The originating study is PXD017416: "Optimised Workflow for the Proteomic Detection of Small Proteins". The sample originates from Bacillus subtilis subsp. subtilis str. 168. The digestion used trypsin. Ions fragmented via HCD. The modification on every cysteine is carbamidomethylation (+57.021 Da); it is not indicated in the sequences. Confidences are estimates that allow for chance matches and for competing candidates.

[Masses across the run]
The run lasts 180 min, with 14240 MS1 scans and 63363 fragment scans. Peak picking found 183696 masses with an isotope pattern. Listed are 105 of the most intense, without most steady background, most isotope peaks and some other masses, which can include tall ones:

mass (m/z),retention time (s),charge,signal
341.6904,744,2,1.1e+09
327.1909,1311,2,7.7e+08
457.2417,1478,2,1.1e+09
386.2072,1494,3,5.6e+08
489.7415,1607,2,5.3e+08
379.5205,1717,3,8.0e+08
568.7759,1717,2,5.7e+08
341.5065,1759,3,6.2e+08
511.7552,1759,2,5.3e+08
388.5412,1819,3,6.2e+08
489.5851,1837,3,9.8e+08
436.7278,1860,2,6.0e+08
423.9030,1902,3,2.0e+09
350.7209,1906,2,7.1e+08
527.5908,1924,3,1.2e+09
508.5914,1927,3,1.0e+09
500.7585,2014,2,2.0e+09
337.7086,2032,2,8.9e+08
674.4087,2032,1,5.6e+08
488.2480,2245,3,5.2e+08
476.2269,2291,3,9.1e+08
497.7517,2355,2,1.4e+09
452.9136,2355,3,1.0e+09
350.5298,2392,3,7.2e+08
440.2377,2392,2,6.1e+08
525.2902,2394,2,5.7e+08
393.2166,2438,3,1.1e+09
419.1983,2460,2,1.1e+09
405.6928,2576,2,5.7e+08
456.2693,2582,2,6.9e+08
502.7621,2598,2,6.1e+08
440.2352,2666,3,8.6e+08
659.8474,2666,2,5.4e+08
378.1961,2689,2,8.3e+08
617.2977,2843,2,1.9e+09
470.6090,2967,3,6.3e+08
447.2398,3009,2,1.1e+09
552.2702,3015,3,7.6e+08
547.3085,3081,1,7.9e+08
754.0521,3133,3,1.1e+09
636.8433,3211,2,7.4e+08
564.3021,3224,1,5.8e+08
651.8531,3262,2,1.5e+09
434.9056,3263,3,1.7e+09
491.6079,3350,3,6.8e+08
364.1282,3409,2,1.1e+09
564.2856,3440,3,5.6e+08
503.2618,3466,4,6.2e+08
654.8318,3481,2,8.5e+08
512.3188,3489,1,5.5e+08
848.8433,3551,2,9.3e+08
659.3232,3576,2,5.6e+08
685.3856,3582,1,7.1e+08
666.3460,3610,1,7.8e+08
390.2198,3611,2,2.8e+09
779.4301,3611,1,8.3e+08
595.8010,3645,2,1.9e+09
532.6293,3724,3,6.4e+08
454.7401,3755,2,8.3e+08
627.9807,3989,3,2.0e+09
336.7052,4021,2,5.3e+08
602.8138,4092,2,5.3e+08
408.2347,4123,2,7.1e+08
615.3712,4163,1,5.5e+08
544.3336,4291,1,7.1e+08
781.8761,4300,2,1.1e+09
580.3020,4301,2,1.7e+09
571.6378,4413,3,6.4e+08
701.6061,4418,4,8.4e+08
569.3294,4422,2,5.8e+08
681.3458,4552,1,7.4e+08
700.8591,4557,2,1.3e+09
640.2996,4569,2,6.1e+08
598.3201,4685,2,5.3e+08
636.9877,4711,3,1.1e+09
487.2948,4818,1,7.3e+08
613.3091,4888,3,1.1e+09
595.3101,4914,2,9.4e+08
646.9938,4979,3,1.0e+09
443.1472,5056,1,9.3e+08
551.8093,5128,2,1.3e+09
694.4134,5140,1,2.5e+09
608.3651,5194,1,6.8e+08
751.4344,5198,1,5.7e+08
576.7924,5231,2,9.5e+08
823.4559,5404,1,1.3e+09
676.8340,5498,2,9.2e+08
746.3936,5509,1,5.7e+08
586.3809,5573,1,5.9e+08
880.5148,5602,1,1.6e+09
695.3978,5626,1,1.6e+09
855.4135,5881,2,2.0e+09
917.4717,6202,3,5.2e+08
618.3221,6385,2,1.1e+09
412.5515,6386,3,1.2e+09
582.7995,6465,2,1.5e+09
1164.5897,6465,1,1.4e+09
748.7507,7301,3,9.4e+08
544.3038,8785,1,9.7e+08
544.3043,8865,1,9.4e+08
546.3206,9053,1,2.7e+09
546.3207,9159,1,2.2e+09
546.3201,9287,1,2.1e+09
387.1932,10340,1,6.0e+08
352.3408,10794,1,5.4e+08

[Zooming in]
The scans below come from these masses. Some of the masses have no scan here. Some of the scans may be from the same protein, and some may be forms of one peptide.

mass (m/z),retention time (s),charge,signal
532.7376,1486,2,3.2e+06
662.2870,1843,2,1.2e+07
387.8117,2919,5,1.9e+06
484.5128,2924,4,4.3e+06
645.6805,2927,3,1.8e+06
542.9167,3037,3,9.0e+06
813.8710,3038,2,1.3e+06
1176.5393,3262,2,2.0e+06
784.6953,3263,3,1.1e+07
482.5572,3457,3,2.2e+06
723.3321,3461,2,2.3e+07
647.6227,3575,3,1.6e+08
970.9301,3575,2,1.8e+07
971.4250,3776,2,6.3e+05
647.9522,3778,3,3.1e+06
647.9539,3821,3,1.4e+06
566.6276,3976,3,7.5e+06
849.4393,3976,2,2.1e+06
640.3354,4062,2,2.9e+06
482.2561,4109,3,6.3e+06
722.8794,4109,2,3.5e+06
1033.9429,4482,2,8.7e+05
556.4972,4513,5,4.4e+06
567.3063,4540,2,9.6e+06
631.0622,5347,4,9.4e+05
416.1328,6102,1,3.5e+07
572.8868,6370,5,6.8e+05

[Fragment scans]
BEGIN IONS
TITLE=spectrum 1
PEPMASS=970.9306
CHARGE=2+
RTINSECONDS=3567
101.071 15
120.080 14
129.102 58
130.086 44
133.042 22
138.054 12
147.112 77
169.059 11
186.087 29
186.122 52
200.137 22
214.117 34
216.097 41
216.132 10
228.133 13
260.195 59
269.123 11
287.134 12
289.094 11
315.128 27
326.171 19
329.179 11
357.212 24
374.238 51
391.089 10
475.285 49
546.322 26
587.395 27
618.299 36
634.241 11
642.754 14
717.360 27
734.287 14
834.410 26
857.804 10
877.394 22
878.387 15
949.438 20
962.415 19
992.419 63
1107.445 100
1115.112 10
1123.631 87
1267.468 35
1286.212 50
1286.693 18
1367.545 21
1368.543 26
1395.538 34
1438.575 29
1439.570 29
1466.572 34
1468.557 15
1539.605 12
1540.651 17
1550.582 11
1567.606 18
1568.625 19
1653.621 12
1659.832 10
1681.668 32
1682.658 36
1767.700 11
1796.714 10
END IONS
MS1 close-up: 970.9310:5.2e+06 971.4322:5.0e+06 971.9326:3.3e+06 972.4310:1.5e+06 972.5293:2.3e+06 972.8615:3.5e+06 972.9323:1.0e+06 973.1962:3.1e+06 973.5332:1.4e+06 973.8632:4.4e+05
Matched peaks:
m/z 1107.445: b9
m/z 147.112: y1
m/z 992.419: b8
m/z 260.195: y2
m/z 129.102: y1-H2O
m/z 374.238: y3
m/z 475.285: y4
m/z 130.086: y1-NH3
m/z 216.097: internal TN
m/z 618.299: b5
m/z 1682.658: b14 isotope
m/z 1267.468: b10
m/z 1466.572: b12
m/z 1395.538: b11
m/z 1681.668: b14
m/z 1439.570: a12 isotope
m/z 186.087: b2
m/z 1438.575: a12
m/z 315.128: b3
m/z 717.360: b6
m/z 1368.543: a11 isotope
m/z 834.410: y7
m/z 546.322: y5
m/z 357.212: y3-NH3
m/z 877.394: b7
m/z 133.042: C(cam) immonium
m/z 200.137: internal NI-CO
m/z 1367.545: a11
m/z 949.438: y8
m/z 962.415: parent-NH3^2+
m/z 1567.606: b13
m/z 101.071: Q immonium
m/z 878.387: y14^2+
m/z 120.080: F immonium
m/z 228.133: internal NI
m/z 287.134: a3
m/z 634.241: b10^2+
m/z 169.059: b2-NH3
m/z 289.094: internal CQ
m/z 1550.582: b13-NH3
m/z 329.179: internal TNI
m/z 391.089: internal CDD
Peptide: ANEFRVCDDCQATNIK, probability 99%

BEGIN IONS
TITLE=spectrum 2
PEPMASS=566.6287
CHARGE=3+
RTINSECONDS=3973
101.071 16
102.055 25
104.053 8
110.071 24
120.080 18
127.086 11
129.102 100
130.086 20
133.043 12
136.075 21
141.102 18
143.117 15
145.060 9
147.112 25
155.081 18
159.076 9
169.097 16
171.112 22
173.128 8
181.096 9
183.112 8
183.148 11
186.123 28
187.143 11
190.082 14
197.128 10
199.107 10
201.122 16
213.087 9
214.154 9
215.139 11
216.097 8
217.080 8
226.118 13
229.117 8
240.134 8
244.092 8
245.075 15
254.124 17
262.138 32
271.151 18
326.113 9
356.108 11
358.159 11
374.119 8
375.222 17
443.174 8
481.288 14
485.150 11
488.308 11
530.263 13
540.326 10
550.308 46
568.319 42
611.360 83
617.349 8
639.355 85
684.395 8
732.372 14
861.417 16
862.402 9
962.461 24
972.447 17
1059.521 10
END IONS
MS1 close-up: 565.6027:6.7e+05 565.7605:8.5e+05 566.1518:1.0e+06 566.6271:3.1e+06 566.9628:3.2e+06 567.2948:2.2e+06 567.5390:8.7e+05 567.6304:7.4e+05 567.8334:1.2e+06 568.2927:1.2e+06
Matched peaks:
m/z 129.102: y1-H2O
m/z 639.355: b6
m/z 611.360: a6
m/z 550.308: b5-H2O
m/z 568.319: b5
m/z 262.138: y2
m/z 147.112: y1
m/z 102.055: E immonium
m/z 962.461: y8
m/z 130.086: y1-NH3
m/z 271.151: b2
m/z 375.222: y3
m/z 254.124: b2-NH3
m/z 861.417: y7
m/z 481.288: b4
m/z 732.372: y6
m/z 530.263: y9^2+
m/z 358.159: internal DEL
m/z 356.108: internal EDE-H2O
m/z 488.308: y4
m/z 540.326: a5
m/z 1059.521: y9
m/z 374.119: internal EDE
m/z 617.349: y5
m/z 443.174: internal PTED
Peptide: NRPLSAPTEDELIDK, probability 99%

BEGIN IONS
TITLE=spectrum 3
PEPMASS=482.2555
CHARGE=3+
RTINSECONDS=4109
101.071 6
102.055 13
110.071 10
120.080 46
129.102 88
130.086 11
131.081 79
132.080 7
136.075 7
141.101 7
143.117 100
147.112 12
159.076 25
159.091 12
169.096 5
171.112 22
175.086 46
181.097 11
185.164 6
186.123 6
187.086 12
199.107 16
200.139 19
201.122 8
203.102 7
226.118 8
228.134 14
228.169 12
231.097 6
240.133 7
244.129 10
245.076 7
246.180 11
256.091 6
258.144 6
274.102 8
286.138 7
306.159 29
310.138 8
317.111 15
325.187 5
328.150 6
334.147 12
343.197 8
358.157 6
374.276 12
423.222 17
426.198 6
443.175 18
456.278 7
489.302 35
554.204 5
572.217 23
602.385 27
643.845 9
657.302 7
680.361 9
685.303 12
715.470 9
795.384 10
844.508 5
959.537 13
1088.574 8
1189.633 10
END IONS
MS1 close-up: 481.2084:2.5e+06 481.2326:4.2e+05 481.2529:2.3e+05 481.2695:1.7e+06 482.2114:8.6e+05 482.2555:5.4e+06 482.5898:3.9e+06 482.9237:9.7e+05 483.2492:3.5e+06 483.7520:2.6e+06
Matched peaks:
m/z 129.102: y1-H2O
m/z 131.081: a2
m/z 489.302: y4
m/z 602.385: y5
m/z 159.076: b2
m/z 572.217: internal PTEDE
m/z 443.175: internal PTED
m/z 228.134: a3
m/z 959.537: y8
m/z 102.055: E immonium
m/z 147.112: y1
m/z 685.303: internal PTEDEL
m/z 228.169: y2-H2O
m/z 374.276: y3
m/z 246.180: y2
m/z 130.086: y1-NH3
m/z 1189.633: y10
m/z 643.845: y11^2+
m/z 715.470: y6
m/z 1088.574: y9
m/z 343.197: internal DKV
m/z 310.138: internal PTE-H2O
m/z 456.278: internal IDKV
m/z 328.150: internal PTE
m/z 358.157: internal DEL
m/z 844.508: y7
Peptide: SAPTEDELIDKVK, probability 99%

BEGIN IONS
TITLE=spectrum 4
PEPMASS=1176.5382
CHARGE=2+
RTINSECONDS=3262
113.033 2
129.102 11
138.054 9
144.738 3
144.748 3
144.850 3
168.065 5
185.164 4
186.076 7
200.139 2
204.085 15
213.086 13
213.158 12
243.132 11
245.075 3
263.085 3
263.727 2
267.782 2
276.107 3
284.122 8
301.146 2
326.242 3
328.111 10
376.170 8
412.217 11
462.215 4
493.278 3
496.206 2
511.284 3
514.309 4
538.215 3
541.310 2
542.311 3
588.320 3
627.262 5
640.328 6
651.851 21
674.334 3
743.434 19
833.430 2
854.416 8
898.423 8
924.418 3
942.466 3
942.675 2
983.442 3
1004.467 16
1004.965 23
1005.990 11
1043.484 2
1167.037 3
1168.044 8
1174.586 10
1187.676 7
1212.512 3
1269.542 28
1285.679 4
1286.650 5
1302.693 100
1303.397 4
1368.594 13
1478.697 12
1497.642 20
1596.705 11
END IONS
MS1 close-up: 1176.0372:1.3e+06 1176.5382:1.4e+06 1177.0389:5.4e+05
Matched peaks:
m/z 1269.542: y11
m/z 1004.965: y18^2+ isotope
m/z 1497.642: y13
m/z 1004.467: y18^2+
m/z 1368.594: y12
m/z 1596.705: y14
m/z 129.102: y1-H2O
m/z 412.217: internal PDAK
m/z 328.111: internal DPD
m/z 854.416: b8
m/z 898.423: y16^2+
m/z 284.122: internal PDA
m/z 627.262: b6
m/z 514.309: y5
m/z 924.418: y8
m/z 983.442: b9
m/z 1212.512: y10
m/z 538.215: b5-H2O
m/z 511.284: internal PDAKV
m/z 1167.037: parent-H2O^2+
m/z 674.334: y6
Peptide: EVDPDAKVEVGCQSYCGPGRK as its M+1 isotope, probability 99%

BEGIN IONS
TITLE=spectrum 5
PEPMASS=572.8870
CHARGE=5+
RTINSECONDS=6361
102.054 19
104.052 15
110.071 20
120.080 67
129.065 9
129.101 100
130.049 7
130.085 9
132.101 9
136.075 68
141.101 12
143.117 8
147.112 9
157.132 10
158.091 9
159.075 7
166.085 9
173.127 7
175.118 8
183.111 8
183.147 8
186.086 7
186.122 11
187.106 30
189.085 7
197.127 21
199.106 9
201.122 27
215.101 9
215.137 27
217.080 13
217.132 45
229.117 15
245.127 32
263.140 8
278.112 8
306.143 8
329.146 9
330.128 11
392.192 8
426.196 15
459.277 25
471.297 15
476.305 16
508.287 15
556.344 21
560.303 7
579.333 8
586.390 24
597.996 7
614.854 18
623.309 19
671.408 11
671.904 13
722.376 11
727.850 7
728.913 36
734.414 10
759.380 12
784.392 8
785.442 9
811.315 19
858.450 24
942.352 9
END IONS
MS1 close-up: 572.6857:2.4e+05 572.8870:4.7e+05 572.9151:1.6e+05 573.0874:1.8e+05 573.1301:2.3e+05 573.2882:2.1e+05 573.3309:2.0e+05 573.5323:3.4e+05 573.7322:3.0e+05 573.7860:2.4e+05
Matched peaks:
m/z 136.075: Y immonium
m/z 728.913: y12^2+
m/z 110.071: H immonium
m/z 811.315: b7
m/z 102.054: E immonium
m/z 614.854: y10^2+
m/z 104.052: M immonium
m/z 217.080: b2
m/z 942.352: b8
m/z 785.442: y13^2+
m/z 158.091: y1-NH3
m/z 579.333: y9^2+
m/z 175.118: y1
m/z 189.085: a2
Peptide: SEVHNEDMYNAIDLATNKLERQIR as its M+1 isotope, probability 90%

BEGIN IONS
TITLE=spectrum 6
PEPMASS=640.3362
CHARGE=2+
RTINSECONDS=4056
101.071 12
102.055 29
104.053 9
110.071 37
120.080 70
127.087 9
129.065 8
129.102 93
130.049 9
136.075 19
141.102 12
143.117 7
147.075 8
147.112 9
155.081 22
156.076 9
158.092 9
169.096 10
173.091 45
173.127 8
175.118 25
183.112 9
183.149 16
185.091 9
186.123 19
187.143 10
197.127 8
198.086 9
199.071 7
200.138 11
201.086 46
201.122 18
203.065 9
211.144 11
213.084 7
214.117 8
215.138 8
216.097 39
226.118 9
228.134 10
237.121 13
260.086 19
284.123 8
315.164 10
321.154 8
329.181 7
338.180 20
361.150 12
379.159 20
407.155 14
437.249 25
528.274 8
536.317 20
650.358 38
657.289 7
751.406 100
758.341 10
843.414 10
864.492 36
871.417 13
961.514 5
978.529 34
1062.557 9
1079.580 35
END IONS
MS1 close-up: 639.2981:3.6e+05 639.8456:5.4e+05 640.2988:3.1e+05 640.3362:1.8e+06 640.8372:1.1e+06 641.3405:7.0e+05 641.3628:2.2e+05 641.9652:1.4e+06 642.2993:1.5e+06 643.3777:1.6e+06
Matched peaks:
m/z 751.406: y6
m/z 201.086: b2
m/z 173.091: a2
m/z 216.097: internal TN
m/z 650.358: y5
m/z 864.492: y7
m/z 1079.580: y9
m/z 978.529: y8
m/z 102.055: E immonium
m/z 175.118: y1
m/z 437.249: y3
m/z 338.180: y2
m/z 536.317: y4
m/z 136.075: Y immonium
m/z 186.123: internal NV-CO
m/z 200.138: internal NL-CO
m/z 228.134: internal NL
m/z 187.143: internal LT-CO
m/z 315.164: internal TNV
m/z 843.414: b8
m/z 158.092: y1-NH3
m/z 198.086: internal TN-H2O
m/z 1062.557: y9-NH3
m/z 215.138: internal LT
m/z 197.127: internal LT-H2O
m/z 284.123: b3-H2O
m/z 321.154: y2-NH3
m/z 214.117: internal NV
m/z 329.181: internal TNL
m/z 961.514: y8-NH3
Peptide: AETNLTNVVYR, probability 99%

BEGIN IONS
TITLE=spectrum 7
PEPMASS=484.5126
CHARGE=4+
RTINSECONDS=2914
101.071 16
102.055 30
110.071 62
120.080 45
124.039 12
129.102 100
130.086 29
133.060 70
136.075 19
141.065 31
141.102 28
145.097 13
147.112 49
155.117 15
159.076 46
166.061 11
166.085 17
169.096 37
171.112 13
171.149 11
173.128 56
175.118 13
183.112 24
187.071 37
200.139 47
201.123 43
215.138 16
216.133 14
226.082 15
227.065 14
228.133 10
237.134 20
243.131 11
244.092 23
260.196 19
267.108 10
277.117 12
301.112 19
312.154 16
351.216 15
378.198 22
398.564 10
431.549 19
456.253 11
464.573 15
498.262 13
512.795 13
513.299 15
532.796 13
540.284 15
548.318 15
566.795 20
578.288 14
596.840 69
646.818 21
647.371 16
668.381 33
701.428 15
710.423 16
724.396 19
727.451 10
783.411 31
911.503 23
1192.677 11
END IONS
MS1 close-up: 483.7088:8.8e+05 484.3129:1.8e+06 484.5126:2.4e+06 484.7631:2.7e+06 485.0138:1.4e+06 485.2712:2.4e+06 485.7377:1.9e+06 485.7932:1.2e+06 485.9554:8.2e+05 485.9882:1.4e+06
Matched peaks:
m/z 129.102: y1-H2O
m/z 596.840: y10^2+
m/z 110.071: H immonium
m/z 147.112: y1
m/z 159.076: a2
m/z 187.071: b2
m/z 668.381: y5
m/z 783.411: y6
m/z 102.055: E immonium
m/z 130.086: y1-NH3
m/z 911.503: y7
m/z 301.112: b3
m/z 647.371: y11^2+
m/z 548.318: y9^2+
m/z 513.299: y8^2+ isotope
m/z 512.795: y8^2+
m/z 456.253: y7^2+
m/z 1192.677: y10
Peptide: GENIEVTPALKDHVERK, probability 99%

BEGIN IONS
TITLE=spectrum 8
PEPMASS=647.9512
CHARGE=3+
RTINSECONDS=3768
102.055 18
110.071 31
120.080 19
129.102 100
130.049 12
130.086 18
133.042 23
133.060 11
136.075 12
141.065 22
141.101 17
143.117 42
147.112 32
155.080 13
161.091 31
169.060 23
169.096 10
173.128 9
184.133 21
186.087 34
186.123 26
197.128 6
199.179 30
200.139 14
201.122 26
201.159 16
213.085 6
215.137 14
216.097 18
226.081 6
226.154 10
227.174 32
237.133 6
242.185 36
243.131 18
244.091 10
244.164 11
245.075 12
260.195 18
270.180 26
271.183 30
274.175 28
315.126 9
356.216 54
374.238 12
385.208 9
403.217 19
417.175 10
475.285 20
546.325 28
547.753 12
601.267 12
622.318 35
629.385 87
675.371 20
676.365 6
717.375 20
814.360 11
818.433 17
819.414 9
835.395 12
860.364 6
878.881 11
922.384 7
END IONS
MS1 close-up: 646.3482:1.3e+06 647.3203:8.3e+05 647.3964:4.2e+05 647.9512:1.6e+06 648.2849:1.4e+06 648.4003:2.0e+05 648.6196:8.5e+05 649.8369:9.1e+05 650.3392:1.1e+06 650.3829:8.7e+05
Compared with scan 1, the neutral mass is about 0.99 Da heavier. Shared peaks include that scan's b2, b3, y1, y2, y3, y4 and y5. Shifted by that mass, divided by the ion's charge: that scan's y7 to 835.395, y14^2+ to 878.881.
Matched peaks:
m/z 129.102: y1-H2O
m/z 242.185: y2-H2O
m/z 186.087: b2
m/z 147.112: y1
m/z 546.325: y5
m/z 133.042: C(cam) immonium
m/z 169.060: b2-NH3
m/z 675.371: y6
m/z 475.285: y4
m/z 120.080: F immonium
m/z 130.086: y1-NH3
m/z 260.195: y2
m/z 102.055: E immonium
m/z 374.238: y3
m/z 601.267: b5-NH3
m/z 835.395: y7
m/z 814.360: y13^2+
m/z 878.881: y14^2+
m/z 315.126: b3
m/z 860.364: b7-NH3
Peptide: ANEFRVCDDCQ(+0.98)ATNIK, probability 99%

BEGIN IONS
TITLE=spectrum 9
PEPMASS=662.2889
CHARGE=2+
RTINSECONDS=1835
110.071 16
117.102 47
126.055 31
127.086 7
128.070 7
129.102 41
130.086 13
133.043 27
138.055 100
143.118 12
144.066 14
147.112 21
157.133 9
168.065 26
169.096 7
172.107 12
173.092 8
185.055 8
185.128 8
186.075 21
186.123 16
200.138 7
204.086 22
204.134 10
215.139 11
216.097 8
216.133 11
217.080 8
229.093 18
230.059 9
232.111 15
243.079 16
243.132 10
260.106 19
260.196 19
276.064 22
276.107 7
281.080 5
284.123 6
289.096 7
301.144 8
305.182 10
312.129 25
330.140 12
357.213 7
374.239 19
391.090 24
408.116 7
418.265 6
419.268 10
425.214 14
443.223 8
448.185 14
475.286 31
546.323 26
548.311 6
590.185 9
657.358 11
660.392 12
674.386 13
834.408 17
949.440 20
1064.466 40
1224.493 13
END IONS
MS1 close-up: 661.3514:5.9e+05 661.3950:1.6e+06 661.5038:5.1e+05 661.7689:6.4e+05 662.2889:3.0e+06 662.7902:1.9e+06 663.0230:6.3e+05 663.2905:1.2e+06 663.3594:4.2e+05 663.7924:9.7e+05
Relative to scan 1, the neutral mass is about 617.28 Da lighter. The peaks in common include that scan's y1, y2, y3, y4, y5, y7 and y8. Moved by the same mass: that scan's b7 to 260.106 (b2 here).
Matched peaks:
m/z 129.102: y1-H2O
m/z 1064.466: y9
m/z 475.286: y4
m/z 133.043: C(cam) immonium
m/z 546.323: y5
m/z 391.090: internal CDD
m/z 147.112: y1
m/z 949.440: y8
m/z 260.106: b2
m/z 374.239: y3
m/z 260.196: y2
m/z 834.408: y7
m/z 232.111: a2
m/z 130.086: y1-NH3
m/z 674.386: y6
m/z 1224.493: y10
m/z 657.358: y6-NH3
m/z 357.213: y3-NH3
Peptide: VCDDCQATNIK, probability 99%

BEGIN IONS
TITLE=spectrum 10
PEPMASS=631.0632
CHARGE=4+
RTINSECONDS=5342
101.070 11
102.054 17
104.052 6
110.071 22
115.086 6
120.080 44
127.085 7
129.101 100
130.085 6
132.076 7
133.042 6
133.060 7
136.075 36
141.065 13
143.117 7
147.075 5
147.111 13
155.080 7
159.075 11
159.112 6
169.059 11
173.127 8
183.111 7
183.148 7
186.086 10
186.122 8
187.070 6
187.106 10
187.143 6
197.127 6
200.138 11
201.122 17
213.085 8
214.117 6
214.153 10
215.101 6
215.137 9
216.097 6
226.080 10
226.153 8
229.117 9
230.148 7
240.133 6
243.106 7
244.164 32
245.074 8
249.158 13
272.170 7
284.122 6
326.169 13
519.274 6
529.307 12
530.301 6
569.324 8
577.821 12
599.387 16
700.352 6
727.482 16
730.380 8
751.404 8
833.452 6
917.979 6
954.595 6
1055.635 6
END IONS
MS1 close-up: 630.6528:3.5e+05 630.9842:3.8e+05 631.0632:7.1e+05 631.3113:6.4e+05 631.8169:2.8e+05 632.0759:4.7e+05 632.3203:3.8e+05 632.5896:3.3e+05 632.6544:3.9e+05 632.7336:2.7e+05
Relative to scan 1, the neutral mass is about 580.38 Da heavier. Shared peaks include scan 1's b2. Shifted by that mass: scan 1's y1 to 727.482 (y6 here), y3 to 954.595 (y8 here).
Matched peaks:
m/z 120.080: F immonium
m/z 102.054: E immonium
m/z 727.482: y6
m/z 599.387: y5
m/z 101.070: Q immonium
m/z 169.059: b2-NH3
m/z 186.086: b2
m/z 272.170: y2
m/z 954.595: y8
m/z 133.042: C(cam) immonium
m/z 1055.635: y9
m/z 700.352: b6-NH3
Peptide: ANEFRVCDDCQATNIKTLLPR, probability 90%

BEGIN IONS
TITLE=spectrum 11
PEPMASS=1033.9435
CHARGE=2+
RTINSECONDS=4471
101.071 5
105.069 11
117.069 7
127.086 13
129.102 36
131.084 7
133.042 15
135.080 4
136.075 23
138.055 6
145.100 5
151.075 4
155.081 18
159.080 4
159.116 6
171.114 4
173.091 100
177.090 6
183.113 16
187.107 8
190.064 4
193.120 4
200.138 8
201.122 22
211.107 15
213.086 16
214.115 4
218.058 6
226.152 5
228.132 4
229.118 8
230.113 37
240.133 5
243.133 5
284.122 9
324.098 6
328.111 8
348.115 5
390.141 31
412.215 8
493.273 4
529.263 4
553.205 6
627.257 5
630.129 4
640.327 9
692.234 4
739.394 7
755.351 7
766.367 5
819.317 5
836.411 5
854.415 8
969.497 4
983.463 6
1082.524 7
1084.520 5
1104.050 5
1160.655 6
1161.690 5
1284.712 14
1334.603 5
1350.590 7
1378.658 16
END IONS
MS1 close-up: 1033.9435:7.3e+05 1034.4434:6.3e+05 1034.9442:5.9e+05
Matched peaks:
m/z 173.091: y2
m/z 230.113: y3
m/z 390.141: y4
m/z 136.075: Y immonium
m/z 201.122: a2
m/z 155.081: y2-H2O
m/z 213.086: internal DP
m/z 133.042: C(cam) immonium
m/z 211.107: b2-H2O
m/z 284.122: internal PDA
m/z 640.327: internal PDAKVE
m/z 854.415: b8
m/z 200.138: internal AK
m/z 328.111: internal DPD
m/z 229.118: b2
m/z 412.215: internal PDAK
m/z 755.351: b7
m/z 1082.524: b10
m/z 324.098: internal YC
m/z 983.463: b9
m/z 218.058: internal GC
m/z 553.205: y5
m/z 627.257: b6
m/z 836.411: b8-H2O
m/z 101.071: Q immonium
m/z 190.064: internal GC-CO
Peptide: EVDPDAKVEVGCQSYCGPG, probability 99%

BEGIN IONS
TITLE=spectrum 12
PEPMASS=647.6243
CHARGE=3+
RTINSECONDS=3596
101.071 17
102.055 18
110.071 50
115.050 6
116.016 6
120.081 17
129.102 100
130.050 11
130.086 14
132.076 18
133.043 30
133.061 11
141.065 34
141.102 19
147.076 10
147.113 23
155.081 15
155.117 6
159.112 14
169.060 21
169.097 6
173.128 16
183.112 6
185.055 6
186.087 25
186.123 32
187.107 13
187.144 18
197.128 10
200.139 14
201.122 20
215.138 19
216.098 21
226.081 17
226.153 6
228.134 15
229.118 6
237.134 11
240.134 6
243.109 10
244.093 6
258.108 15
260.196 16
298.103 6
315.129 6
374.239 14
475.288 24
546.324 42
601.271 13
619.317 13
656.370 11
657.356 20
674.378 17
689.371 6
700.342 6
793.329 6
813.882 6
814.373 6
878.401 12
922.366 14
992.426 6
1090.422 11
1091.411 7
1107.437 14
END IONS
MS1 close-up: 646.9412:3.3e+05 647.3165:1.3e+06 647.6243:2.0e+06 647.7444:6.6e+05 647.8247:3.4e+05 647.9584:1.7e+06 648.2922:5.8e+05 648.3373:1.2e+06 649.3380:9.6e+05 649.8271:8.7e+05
The same neutral mass as scan 1, at another charge and at about the same time. Shared peaks include scan 1's b8, b9, y1, y2, y3, y4, y5 and y14^2+.
Matched peaks:
m/z 129.102: y1-H2O
m/z 546.324: y5
m/z 133.043: C(cam) immonium
m/z 186.087: b2
m/z 475.288: y4
m/z 147.113: y1
m/z 169.060: b2-NH3
m/z 657.356: y6-NH3
m/z 102.055: E immonium
m/z 101.071: Q immonium
m/z 120.081: F immonium
m/z 674.378: y6
m/z 260.196: y2
m/z 1107.437: b9
m/z 130.086: y1-NH3
m/z 374.239: y3
m/z 601.271: b5-NH3
m/z 878.401: y14^2+
m/z 656.370: y6-H2O
m/z 1090.422: b9-NH3
m/z 298.103: b3-NH3
m/z 315.129: b3
m/z 813.882: y13^2+
m/z 992.426: b8
m/z 700.342: b6-NH3
Peptide: ANEFRVCDDCQATNIK, probability 99%

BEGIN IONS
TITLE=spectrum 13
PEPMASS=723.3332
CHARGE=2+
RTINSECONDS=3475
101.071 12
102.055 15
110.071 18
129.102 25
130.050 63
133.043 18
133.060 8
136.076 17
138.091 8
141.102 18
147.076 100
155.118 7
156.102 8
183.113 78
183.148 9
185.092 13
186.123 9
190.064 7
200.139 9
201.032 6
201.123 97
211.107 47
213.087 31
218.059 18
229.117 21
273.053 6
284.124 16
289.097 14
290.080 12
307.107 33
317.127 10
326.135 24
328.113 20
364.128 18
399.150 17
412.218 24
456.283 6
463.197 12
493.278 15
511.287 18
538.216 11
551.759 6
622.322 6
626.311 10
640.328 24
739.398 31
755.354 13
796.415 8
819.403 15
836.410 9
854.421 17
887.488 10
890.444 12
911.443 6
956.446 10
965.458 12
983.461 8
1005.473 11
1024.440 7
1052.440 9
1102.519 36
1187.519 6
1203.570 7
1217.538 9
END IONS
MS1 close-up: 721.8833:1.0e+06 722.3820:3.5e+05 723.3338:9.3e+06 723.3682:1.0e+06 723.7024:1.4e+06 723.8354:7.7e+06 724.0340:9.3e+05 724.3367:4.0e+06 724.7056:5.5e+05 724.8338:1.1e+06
Relative to scan 11, the neutral mass is about 621.22 Da lighter. Shared peaks include that scan's b2, b7, b8 and b9.
Matched peaks:
m/z 147.076: y1
m/z 201.123: a2
m/z 130.050: y1-NH3
m/z 211.107: b2-H2O
m/z 1102.519: y10
m/z 307.107: y2
m/z 213.087: internal DP
m/z 326.135: b3-H2O
m/z 640.328: internal PDAKVE
m/z 412.218: internal PDAK
m/z 229.117: b2
m/z 328.113: internal DPD
m/z 133.043: C(cam) immonium
m/z 511.287: internal PDAKV
m/z 364.128: y3
m/z 218.059: internal GC
m/z 399.150: internal DPDA
m/z 854.421: b8
m/z 284.124: internal PDA
m/z 819.403: y7
m/z 102.055: a1
m/z 289.097: y2-H2O
m/z 185.092: internal DP-CO
m/z 755.354: b7
m/z 290.080: y2-NH3
m/z 965.458: b9-H2O
m/z 890.444: y8
m/z 463.197: y4
m/z 101.071: Q immonium
m/z 538.216: b5-H2O
m/z 1005.473: y9
m/z 317.127: internal VGC
m/z 836.410: b8-H2O
m/z 200.139: internal AK
m/z 1217.538: y11
m/z 983.461: b9
m/z 190.064: internal GC-CO
m/z 456.283: internal KVEV
m/z 551.759: y10^2+
Peptide: EVDPDAKVEVGCQ, probability 99%

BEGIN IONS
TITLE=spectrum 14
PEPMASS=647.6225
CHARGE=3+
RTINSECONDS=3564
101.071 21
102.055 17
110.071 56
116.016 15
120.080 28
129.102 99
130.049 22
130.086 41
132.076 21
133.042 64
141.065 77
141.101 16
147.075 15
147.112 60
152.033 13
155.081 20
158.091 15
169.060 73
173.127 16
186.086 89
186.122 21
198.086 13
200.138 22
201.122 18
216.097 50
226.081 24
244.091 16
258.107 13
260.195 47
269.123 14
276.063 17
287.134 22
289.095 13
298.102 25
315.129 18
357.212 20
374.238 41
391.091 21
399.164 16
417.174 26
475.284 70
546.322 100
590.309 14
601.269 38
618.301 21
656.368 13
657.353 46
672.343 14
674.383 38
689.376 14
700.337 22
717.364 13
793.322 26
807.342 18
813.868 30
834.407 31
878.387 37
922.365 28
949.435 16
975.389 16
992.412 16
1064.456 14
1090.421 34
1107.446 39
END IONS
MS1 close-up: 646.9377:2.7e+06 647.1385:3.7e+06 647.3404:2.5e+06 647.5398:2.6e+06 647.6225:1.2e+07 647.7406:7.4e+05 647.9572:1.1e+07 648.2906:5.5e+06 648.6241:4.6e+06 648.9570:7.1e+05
The same neutral mass as scan 1, in a different charge state and at about the same time. Recurring here: scan 1's y1, y2, y3, y4, y5, y7, y8 and y14^2+.
Matched peaks:
m/z 546.322: y5
m/z 129.102: y1-H2O
m/z 186.086: b2
m/z 169.060: b2-NH3
m/z 475.284: y4
m/z 133.042: C(cam) immonium
m/z 147.112: y1
m/z 216.097: internal TN
m/z 260.195: y2
m/z 657.353: y6-NH3
m/z 130.086: y1-NH3
m/z 374.238: y3
m/z 1107.446: b9
m/z 601.269: b5-NH3
m/z 674.383: y6
m/z 878.387: y14^2+
m/z 1090.421: b9-NH3
m/z 834.407: y7
m/z 813.868: y13^2+
m/z 120.080: F immonium
m/z 298.102: b3-NH3
m/z 226.081: internal NE-H2O
m/z 287.134: a3
m/z 700.337: b6-NH3
m/z 101.071: Q immonium
m/z 618.301: b5
m/z 391.091: internal CDD
m/z 357.212: y3-NH3
m/z 315.129: b3
m/z 102.055: E immonium
m/z 276.063: internal CD
m/z 992.412: b8
m/z 975.389: b8-NH3
m/z 949.435: y8
m/z 244.091: internal NE
m/z 158.091: a2
m/z 1064.456: y9
m/z 198.086: internal TN-H2O
m/z 717.364: b6
m/z 656.368: y6-H2O
m/z 289.095: internal CQ
Peptide: ANEFRVCDDCQATNIK, probability 99%

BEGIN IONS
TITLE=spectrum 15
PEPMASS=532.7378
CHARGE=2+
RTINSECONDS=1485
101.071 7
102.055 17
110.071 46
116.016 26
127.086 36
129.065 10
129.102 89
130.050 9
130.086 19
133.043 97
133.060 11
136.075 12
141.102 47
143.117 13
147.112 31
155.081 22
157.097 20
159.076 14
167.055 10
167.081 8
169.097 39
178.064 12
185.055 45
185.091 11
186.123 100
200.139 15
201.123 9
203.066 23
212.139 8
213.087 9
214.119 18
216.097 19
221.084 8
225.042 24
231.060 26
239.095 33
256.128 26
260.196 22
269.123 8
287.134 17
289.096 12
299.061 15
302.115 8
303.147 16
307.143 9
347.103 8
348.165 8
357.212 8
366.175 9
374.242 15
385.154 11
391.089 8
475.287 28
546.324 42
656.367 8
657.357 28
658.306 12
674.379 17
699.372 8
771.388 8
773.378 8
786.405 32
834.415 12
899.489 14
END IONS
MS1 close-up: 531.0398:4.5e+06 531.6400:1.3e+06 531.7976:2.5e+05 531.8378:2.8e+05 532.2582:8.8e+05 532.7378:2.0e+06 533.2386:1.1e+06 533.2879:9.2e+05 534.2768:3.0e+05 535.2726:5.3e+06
Relative to scan 9, this peptide measures about 259.10 Da lighter. The peaks in common include that scan's y1, y2, y3, y4, y5, y6 and y7.
Matched peaks:
m/z 133.043: C(cam) immonium
m/z 129.102: y1-H2O
m/z 546.324: y5
m/z 147.112: y1
m/z 657.357: y6-NH3
m/z 475.287: y4
m/z 231.060: b2
m/z 203.066: a2
m/z 260.196: y2
m/z 130.086: y1-NH3
m/z 287.134: internal ATN
m/z 674.379: y6
m/z 374.242: y3
m/z 834.415: y7
m/z 656.367: y6-H2O
m/z 269.123: internal ATN-H2O
m/z 357.212: y3-NH3
m/z 391.089: b3
m/z 101.071: Q immonium
Peptide: DDCQATNIK, probability 99%

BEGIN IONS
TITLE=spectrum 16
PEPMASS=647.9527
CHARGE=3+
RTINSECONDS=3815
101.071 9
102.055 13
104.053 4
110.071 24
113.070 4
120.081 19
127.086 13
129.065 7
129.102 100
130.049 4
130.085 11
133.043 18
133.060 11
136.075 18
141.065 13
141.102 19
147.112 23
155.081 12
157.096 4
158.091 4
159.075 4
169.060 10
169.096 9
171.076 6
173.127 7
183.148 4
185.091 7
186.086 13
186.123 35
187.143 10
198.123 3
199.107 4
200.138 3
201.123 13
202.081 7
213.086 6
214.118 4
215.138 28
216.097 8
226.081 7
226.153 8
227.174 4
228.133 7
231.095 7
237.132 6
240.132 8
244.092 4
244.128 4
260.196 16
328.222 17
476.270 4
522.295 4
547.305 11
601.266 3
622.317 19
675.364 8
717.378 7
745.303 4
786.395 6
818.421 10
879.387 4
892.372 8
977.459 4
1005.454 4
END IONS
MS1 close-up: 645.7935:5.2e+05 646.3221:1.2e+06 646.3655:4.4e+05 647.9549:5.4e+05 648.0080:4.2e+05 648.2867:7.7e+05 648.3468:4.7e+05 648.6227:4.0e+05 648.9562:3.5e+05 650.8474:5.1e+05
The same precursor as scan 8. A modification may sit on another residue here, which would move the fragments between the two sites. Shared peaks include scan 8's b2, y1, y2 and y6.
Matched peaks:
m/z 129.102: y1-H2O
m/z 147.112: y1
m/z 120.081: F immonium
m/z 133.043: C(cam) immonium
m/z 260.196: y2
m/z 186.086: b2
m/z 102.055: E immonium
m/z 547.305: y5
m/z 130.085: y1-NH3
m/z 169.060: b2-NH3
m/z 101.071: Q immonium
m/z 675.364: y6
m/z 476.270: y4
m/z 158.091: a2
m/z 601.266: b5-NH3
Peptide: ANEFRVCDDCQATN(+0.98)IK, probability 90%

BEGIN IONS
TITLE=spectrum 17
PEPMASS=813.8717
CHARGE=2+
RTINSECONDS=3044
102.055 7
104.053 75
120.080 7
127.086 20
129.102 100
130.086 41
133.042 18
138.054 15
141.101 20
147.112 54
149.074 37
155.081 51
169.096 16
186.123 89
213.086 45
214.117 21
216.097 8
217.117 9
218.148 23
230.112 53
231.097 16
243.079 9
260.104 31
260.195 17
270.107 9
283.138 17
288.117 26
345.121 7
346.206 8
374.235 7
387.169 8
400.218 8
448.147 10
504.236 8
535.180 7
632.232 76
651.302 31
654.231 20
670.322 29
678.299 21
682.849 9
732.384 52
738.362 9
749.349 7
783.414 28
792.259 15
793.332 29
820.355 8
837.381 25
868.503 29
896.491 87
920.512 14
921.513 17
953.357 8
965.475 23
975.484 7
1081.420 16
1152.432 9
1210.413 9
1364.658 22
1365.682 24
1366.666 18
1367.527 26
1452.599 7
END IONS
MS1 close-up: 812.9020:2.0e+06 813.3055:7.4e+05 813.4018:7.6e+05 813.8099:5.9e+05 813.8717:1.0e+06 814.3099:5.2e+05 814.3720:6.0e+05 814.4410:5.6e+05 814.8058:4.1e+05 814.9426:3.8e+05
Against scan 9, this peptide measures about 303.17 Da heavier. The peaks in common include that scan's y1, y2 and y3.
Matched peaks:
m/z 129.102: y1-H2O
m/z 147.112: y1
m/z 130.086: y1-NH3
m/z 793.332: b6
m/z 1367.527: b11
m/z 678.299: b5
m/z 133.042: C(cam) immonium
m/z 260.195: y2
m/z 1081.420: b8
m/z 953.357: b7
m/z 120.080: F immonium
m/z 374.235: y3
Peptide: FRVCDDCQATNIK, probability 90%

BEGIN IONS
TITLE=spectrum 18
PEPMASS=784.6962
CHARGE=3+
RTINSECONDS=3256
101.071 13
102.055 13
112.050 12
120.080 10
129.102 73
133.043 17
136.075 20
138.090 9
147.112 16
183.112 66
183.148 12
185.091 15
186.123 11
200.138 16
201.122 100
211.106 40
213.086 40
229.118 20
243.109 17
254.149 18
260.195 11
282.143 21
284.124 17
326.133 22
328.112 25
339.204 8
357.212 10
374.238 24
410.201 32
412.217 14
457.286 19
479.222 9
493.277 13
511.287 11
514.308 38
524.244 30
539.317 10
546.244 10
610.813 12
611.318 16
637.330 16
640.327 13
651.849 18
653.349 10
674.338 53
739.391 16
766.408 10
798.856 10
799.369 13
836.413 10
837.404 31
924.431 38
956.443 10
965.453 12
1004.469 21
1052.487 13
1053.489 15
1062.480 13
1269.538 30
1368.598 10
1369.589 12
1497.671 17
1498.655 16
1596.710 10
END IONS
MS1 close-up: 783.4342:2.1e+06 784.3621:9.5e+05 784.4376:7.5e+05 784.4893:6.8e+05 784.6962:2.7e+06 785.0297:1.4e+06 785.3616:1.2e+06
Matched peaks:
m/z 201.122: a2
m/z 129.102: y1-H2O
m/z 674.338: y6
m/z 213.086: internal DP
m/z 211.106: b2-H2O
m/z 514.308: y5
m/z 924.431: y8
m/z 837.404: y7
m/z 1269.538: y11
m/z 328.112: internal DPD
m/z 326.133: b3-H2O
m/z 1004.469: y18^2+
m/z 229.118: b2
m/z 136.075: Y immonium
m/z 457.286: y4
m/z 133.043: C(cam) immonium
m/z 284.124: internal PDA
m/z 200.138: internal AK
m/z 147.112: y1
m/z 185.091: internal DP-CO
m/z 1053.489: y9 isotope
m/z 412.217: internal PDAK
m/z 101.071: Q immonium
m/z 1052.487: y9
m/z 102.055: a1
m/z 640.327: internal PDAKVE
m/z 965.453: b9-H2O
m/z 1369.589: y12 isotope
m/z 511.287: internal PDAKV
m/z 357.212: internal KVE
m/z 1368.598: y12
m/z 836.413: b8-H2O
m/z 798.856: y14^2+
m/z 1596.710: y14
m/z 339.204: internal KVE-H2O
Peptide: EVDPDAKVEVGCQSYCGPGRK as its M+1 isotope, probability 99%

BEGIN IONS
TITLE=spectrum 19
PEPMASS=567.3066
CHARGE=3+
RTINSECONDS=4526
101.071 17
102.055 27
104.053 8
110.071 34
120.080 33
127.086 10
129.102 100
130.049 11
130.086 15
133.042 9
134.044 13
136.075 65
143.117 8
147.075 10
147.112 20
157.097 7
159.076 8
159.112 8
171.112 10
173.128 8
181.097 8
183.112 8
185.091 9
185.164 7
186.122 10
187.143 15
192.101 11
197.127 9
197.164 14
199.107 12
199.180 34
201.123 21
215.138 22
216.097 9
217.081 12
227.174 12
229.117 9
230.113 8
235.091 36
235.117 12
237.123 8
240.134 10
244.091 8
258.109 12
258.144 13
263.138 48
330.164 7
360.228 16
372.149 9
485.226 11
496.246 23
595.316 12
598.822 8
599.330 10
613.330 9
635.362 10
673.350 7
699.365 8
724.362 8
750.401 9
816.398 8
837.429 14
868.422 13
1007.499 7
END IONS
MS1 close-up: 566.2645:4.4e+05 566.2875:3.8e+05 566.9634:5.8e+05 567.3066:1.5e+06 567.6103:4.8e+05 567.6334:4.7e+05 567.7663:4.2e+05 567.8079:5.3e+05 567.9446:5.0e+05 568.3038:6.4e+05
Matched peaks: no assignments
Peptide: not identified

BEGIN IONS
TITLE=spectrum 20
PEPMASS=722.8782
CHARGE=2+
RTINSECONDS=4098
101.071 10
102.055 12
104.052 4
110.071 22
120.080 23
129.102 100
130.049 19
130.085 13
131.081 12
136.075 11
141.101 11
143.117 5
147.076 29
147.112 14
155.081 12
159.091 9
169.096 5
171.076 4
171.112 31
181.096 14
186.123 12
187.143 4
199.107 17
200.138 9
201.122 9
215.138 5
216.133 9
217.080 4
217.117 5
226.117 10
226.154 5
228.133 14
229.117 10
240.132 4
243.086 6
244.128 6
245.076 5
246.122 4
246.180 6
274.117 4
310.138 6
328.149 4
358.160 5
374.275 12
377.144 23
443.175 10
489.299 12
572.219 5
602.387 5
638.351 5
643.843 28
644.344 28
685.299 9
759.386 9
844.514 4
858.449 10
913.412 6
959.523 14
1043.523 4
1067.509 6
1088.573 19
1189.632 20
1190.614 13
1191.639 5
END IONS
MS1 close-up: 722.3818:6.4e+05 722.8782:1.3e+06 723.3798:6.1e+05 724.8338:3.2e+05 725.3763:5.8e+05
Same neutral mass as scan 3, in a different charge state and at about the same time. Recurring here: that scan's y3, y4, y5, y7, y8, y9, y10 and y11^2+.
Matched peaks:
m/z 129.102: y1-H2O
m/z 644.344: y11^2+ isotope
m/z 643.843: y11^2+
m/z 1189.632: y10
m/z 1088.573: y9
m/z 147.112: y1
m/z 228.133: a3
m/z 959.523: y8
m/z 130.085: y1-NH3
m/z 374.275: y3
m/z 489.299: y4
m/z 102.055: E immonium
m/z 131.081: a2
m/z 443.175: internal PTED
m/z 685.299: internal PTEDEL
m/z 310.138: internal PTE-H2O
m/z 246.180: y2
m/z 602.387: y5
m/z 358.160: internal DEL
m/z 572.219: internal PTEDE
m/z 328.149: internal PTE
m/z 844.514: y7
Peptide: SAPTEDELIDKVK, probability 99%

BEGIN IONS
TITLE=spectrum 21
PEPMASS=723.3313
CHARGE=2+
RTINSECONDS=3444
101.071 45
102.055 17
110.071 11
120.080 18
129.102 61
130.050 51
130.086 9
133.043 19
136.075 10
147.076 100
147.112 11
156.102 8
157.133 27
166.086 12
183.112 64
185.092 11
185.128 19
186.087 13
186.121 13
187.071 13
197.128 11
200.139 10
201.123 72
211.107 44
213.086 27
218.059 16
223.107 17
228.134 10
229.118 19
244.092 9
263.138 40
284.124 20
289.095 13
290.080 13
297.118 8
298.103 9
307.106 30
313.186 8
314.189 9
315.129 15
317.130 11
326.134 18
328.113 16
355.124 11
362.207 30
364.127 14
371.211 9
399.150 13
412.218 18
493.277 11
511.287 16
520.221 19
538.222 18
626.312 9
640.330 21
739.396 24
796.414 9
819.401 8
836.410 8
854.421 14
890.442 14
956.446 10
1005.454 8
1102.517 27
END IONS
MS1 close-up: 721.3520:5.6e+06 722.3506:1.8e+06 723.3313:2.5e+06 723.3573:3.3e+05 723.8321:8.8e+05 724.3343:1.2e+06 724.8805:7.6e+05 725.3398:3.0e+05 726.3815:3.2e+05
Same precursor as scan 13. The peaks in common include that scan's b2, b8, y1, y2, y3, y7, y8 and y10.
Matched peaks:
m/z 147.076: y1
m/z 201.123: a2
m/z 130.050: y1-NH3
m/z 101.071: Q immonium
m/z 211.107: b2-H2O
m/z 307.106: y2
m/z 1102.517: y10
m/z 640.330: internal PDAKVE
m/z 284.124: internal PDA
m/z 229.118: b2
m/z 133.043: C(cam) immonium
m/z 326.134: b3-H2O
m/z 412.218: internal PDAK
m/z 102.055: a1
m/z 511.287: internal PDAKV
m/z 328.113: internal DPD
m/z 890.442: y8
m/z 854.421: b8
m/z 364.127: y3
m/z 399.150: internal DPDA
m/z 290.080: y2-NH3
m/z 289.095: y2-H2O
m/z 317.130: internal VGC
m/z 836.410: b8-H2O
m/z 819.401: y7
Peptide: EVDPDAKVEVGCQ, probability 99%

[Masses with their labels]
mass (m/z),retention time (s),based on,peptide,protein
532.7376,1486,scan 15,DDCQATNIK,ywzC
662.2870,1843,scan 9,VCDDCQATNIK,ywzC
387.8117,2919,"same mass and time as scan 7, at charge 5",GENIEVTPALKDHVERK,yvyD
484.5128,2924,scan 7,GENIEVTPALKDHVERK,yvyD
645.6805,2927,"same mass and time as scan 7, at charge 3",GENIEVTPALKDHVERK,yvyD
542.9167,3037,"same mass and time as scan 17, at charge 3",FRVCDDCQATNIK,ywzC
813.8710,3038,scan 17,FRVCDDCQATNIK,ywzC
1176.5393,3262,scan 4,EVDPDAKVEVGCQSYCGPGRK as its M+1 isotope,ywzC
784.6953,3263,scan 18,EVDPDAKVEVGCQSYCGPGRK as its M+1 isotope,ywzC
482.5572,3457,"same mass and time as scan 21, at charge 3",EVDPDAKVEVGCQ,ywzC
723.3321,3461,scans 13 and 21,EVDPDAKVEVGCQ,ywzC
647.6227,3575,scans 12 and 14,ANEFRVCDDCQATNIK,ywzC
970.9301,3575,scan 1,ANEFRVCDDCQATNIK,ywzC
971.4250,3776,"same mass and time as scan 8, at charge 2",ANEFRVCDDCQ(+0.98)ATNIK,ywzC
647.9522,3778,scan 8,ANEFRVCDDCQ(+0.98)ATNIK,ywzC
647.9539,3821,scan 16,ANEFRVCDDCQATN(+0.98)IK,ywzC
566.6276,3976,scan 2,NRPLSAPTEDELIDK,ywzC
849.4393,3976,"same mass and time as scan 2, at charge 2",NRPLSAPTEDELIDK,ywzC
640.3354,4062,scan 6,AETNLTNVVYR,yvyD
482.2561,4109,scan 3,SAPTEDELIDKVK,ywzC
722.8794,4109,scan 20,SAPTEDELIDKVK,ywzC
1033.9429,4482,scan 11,EVDPDAKVEVGCQSYCGPG,ywzC
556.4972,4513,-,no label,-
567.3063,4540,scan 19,no label,-
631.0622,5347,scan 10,ANEFRVCDDCQATNIKTLLPR,ywzC
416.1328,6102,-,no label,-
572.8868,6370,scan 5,SEVHNEDMYNAIDLATNKLERQIR as its M+1 isotope,yvyD

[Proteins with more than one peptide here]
- Scans 1, 2, 3, 4, 8, 9, 10, 11, 12, 13, 14, 15, 16, 17, 18, 20 and 21: 10 peptides of UPF0741 protein YwzC (ywzC, O32280). These scans cover residues 2-22, 25-45 and 53-69 of its 74 residues.
- Scans 5, 6 and 7: 3 peptides of Ribosome hibernation promotion factor (yvyD, P28368). These scans cover residues 7-23, 66-89 and 166-176 of its 189 residues.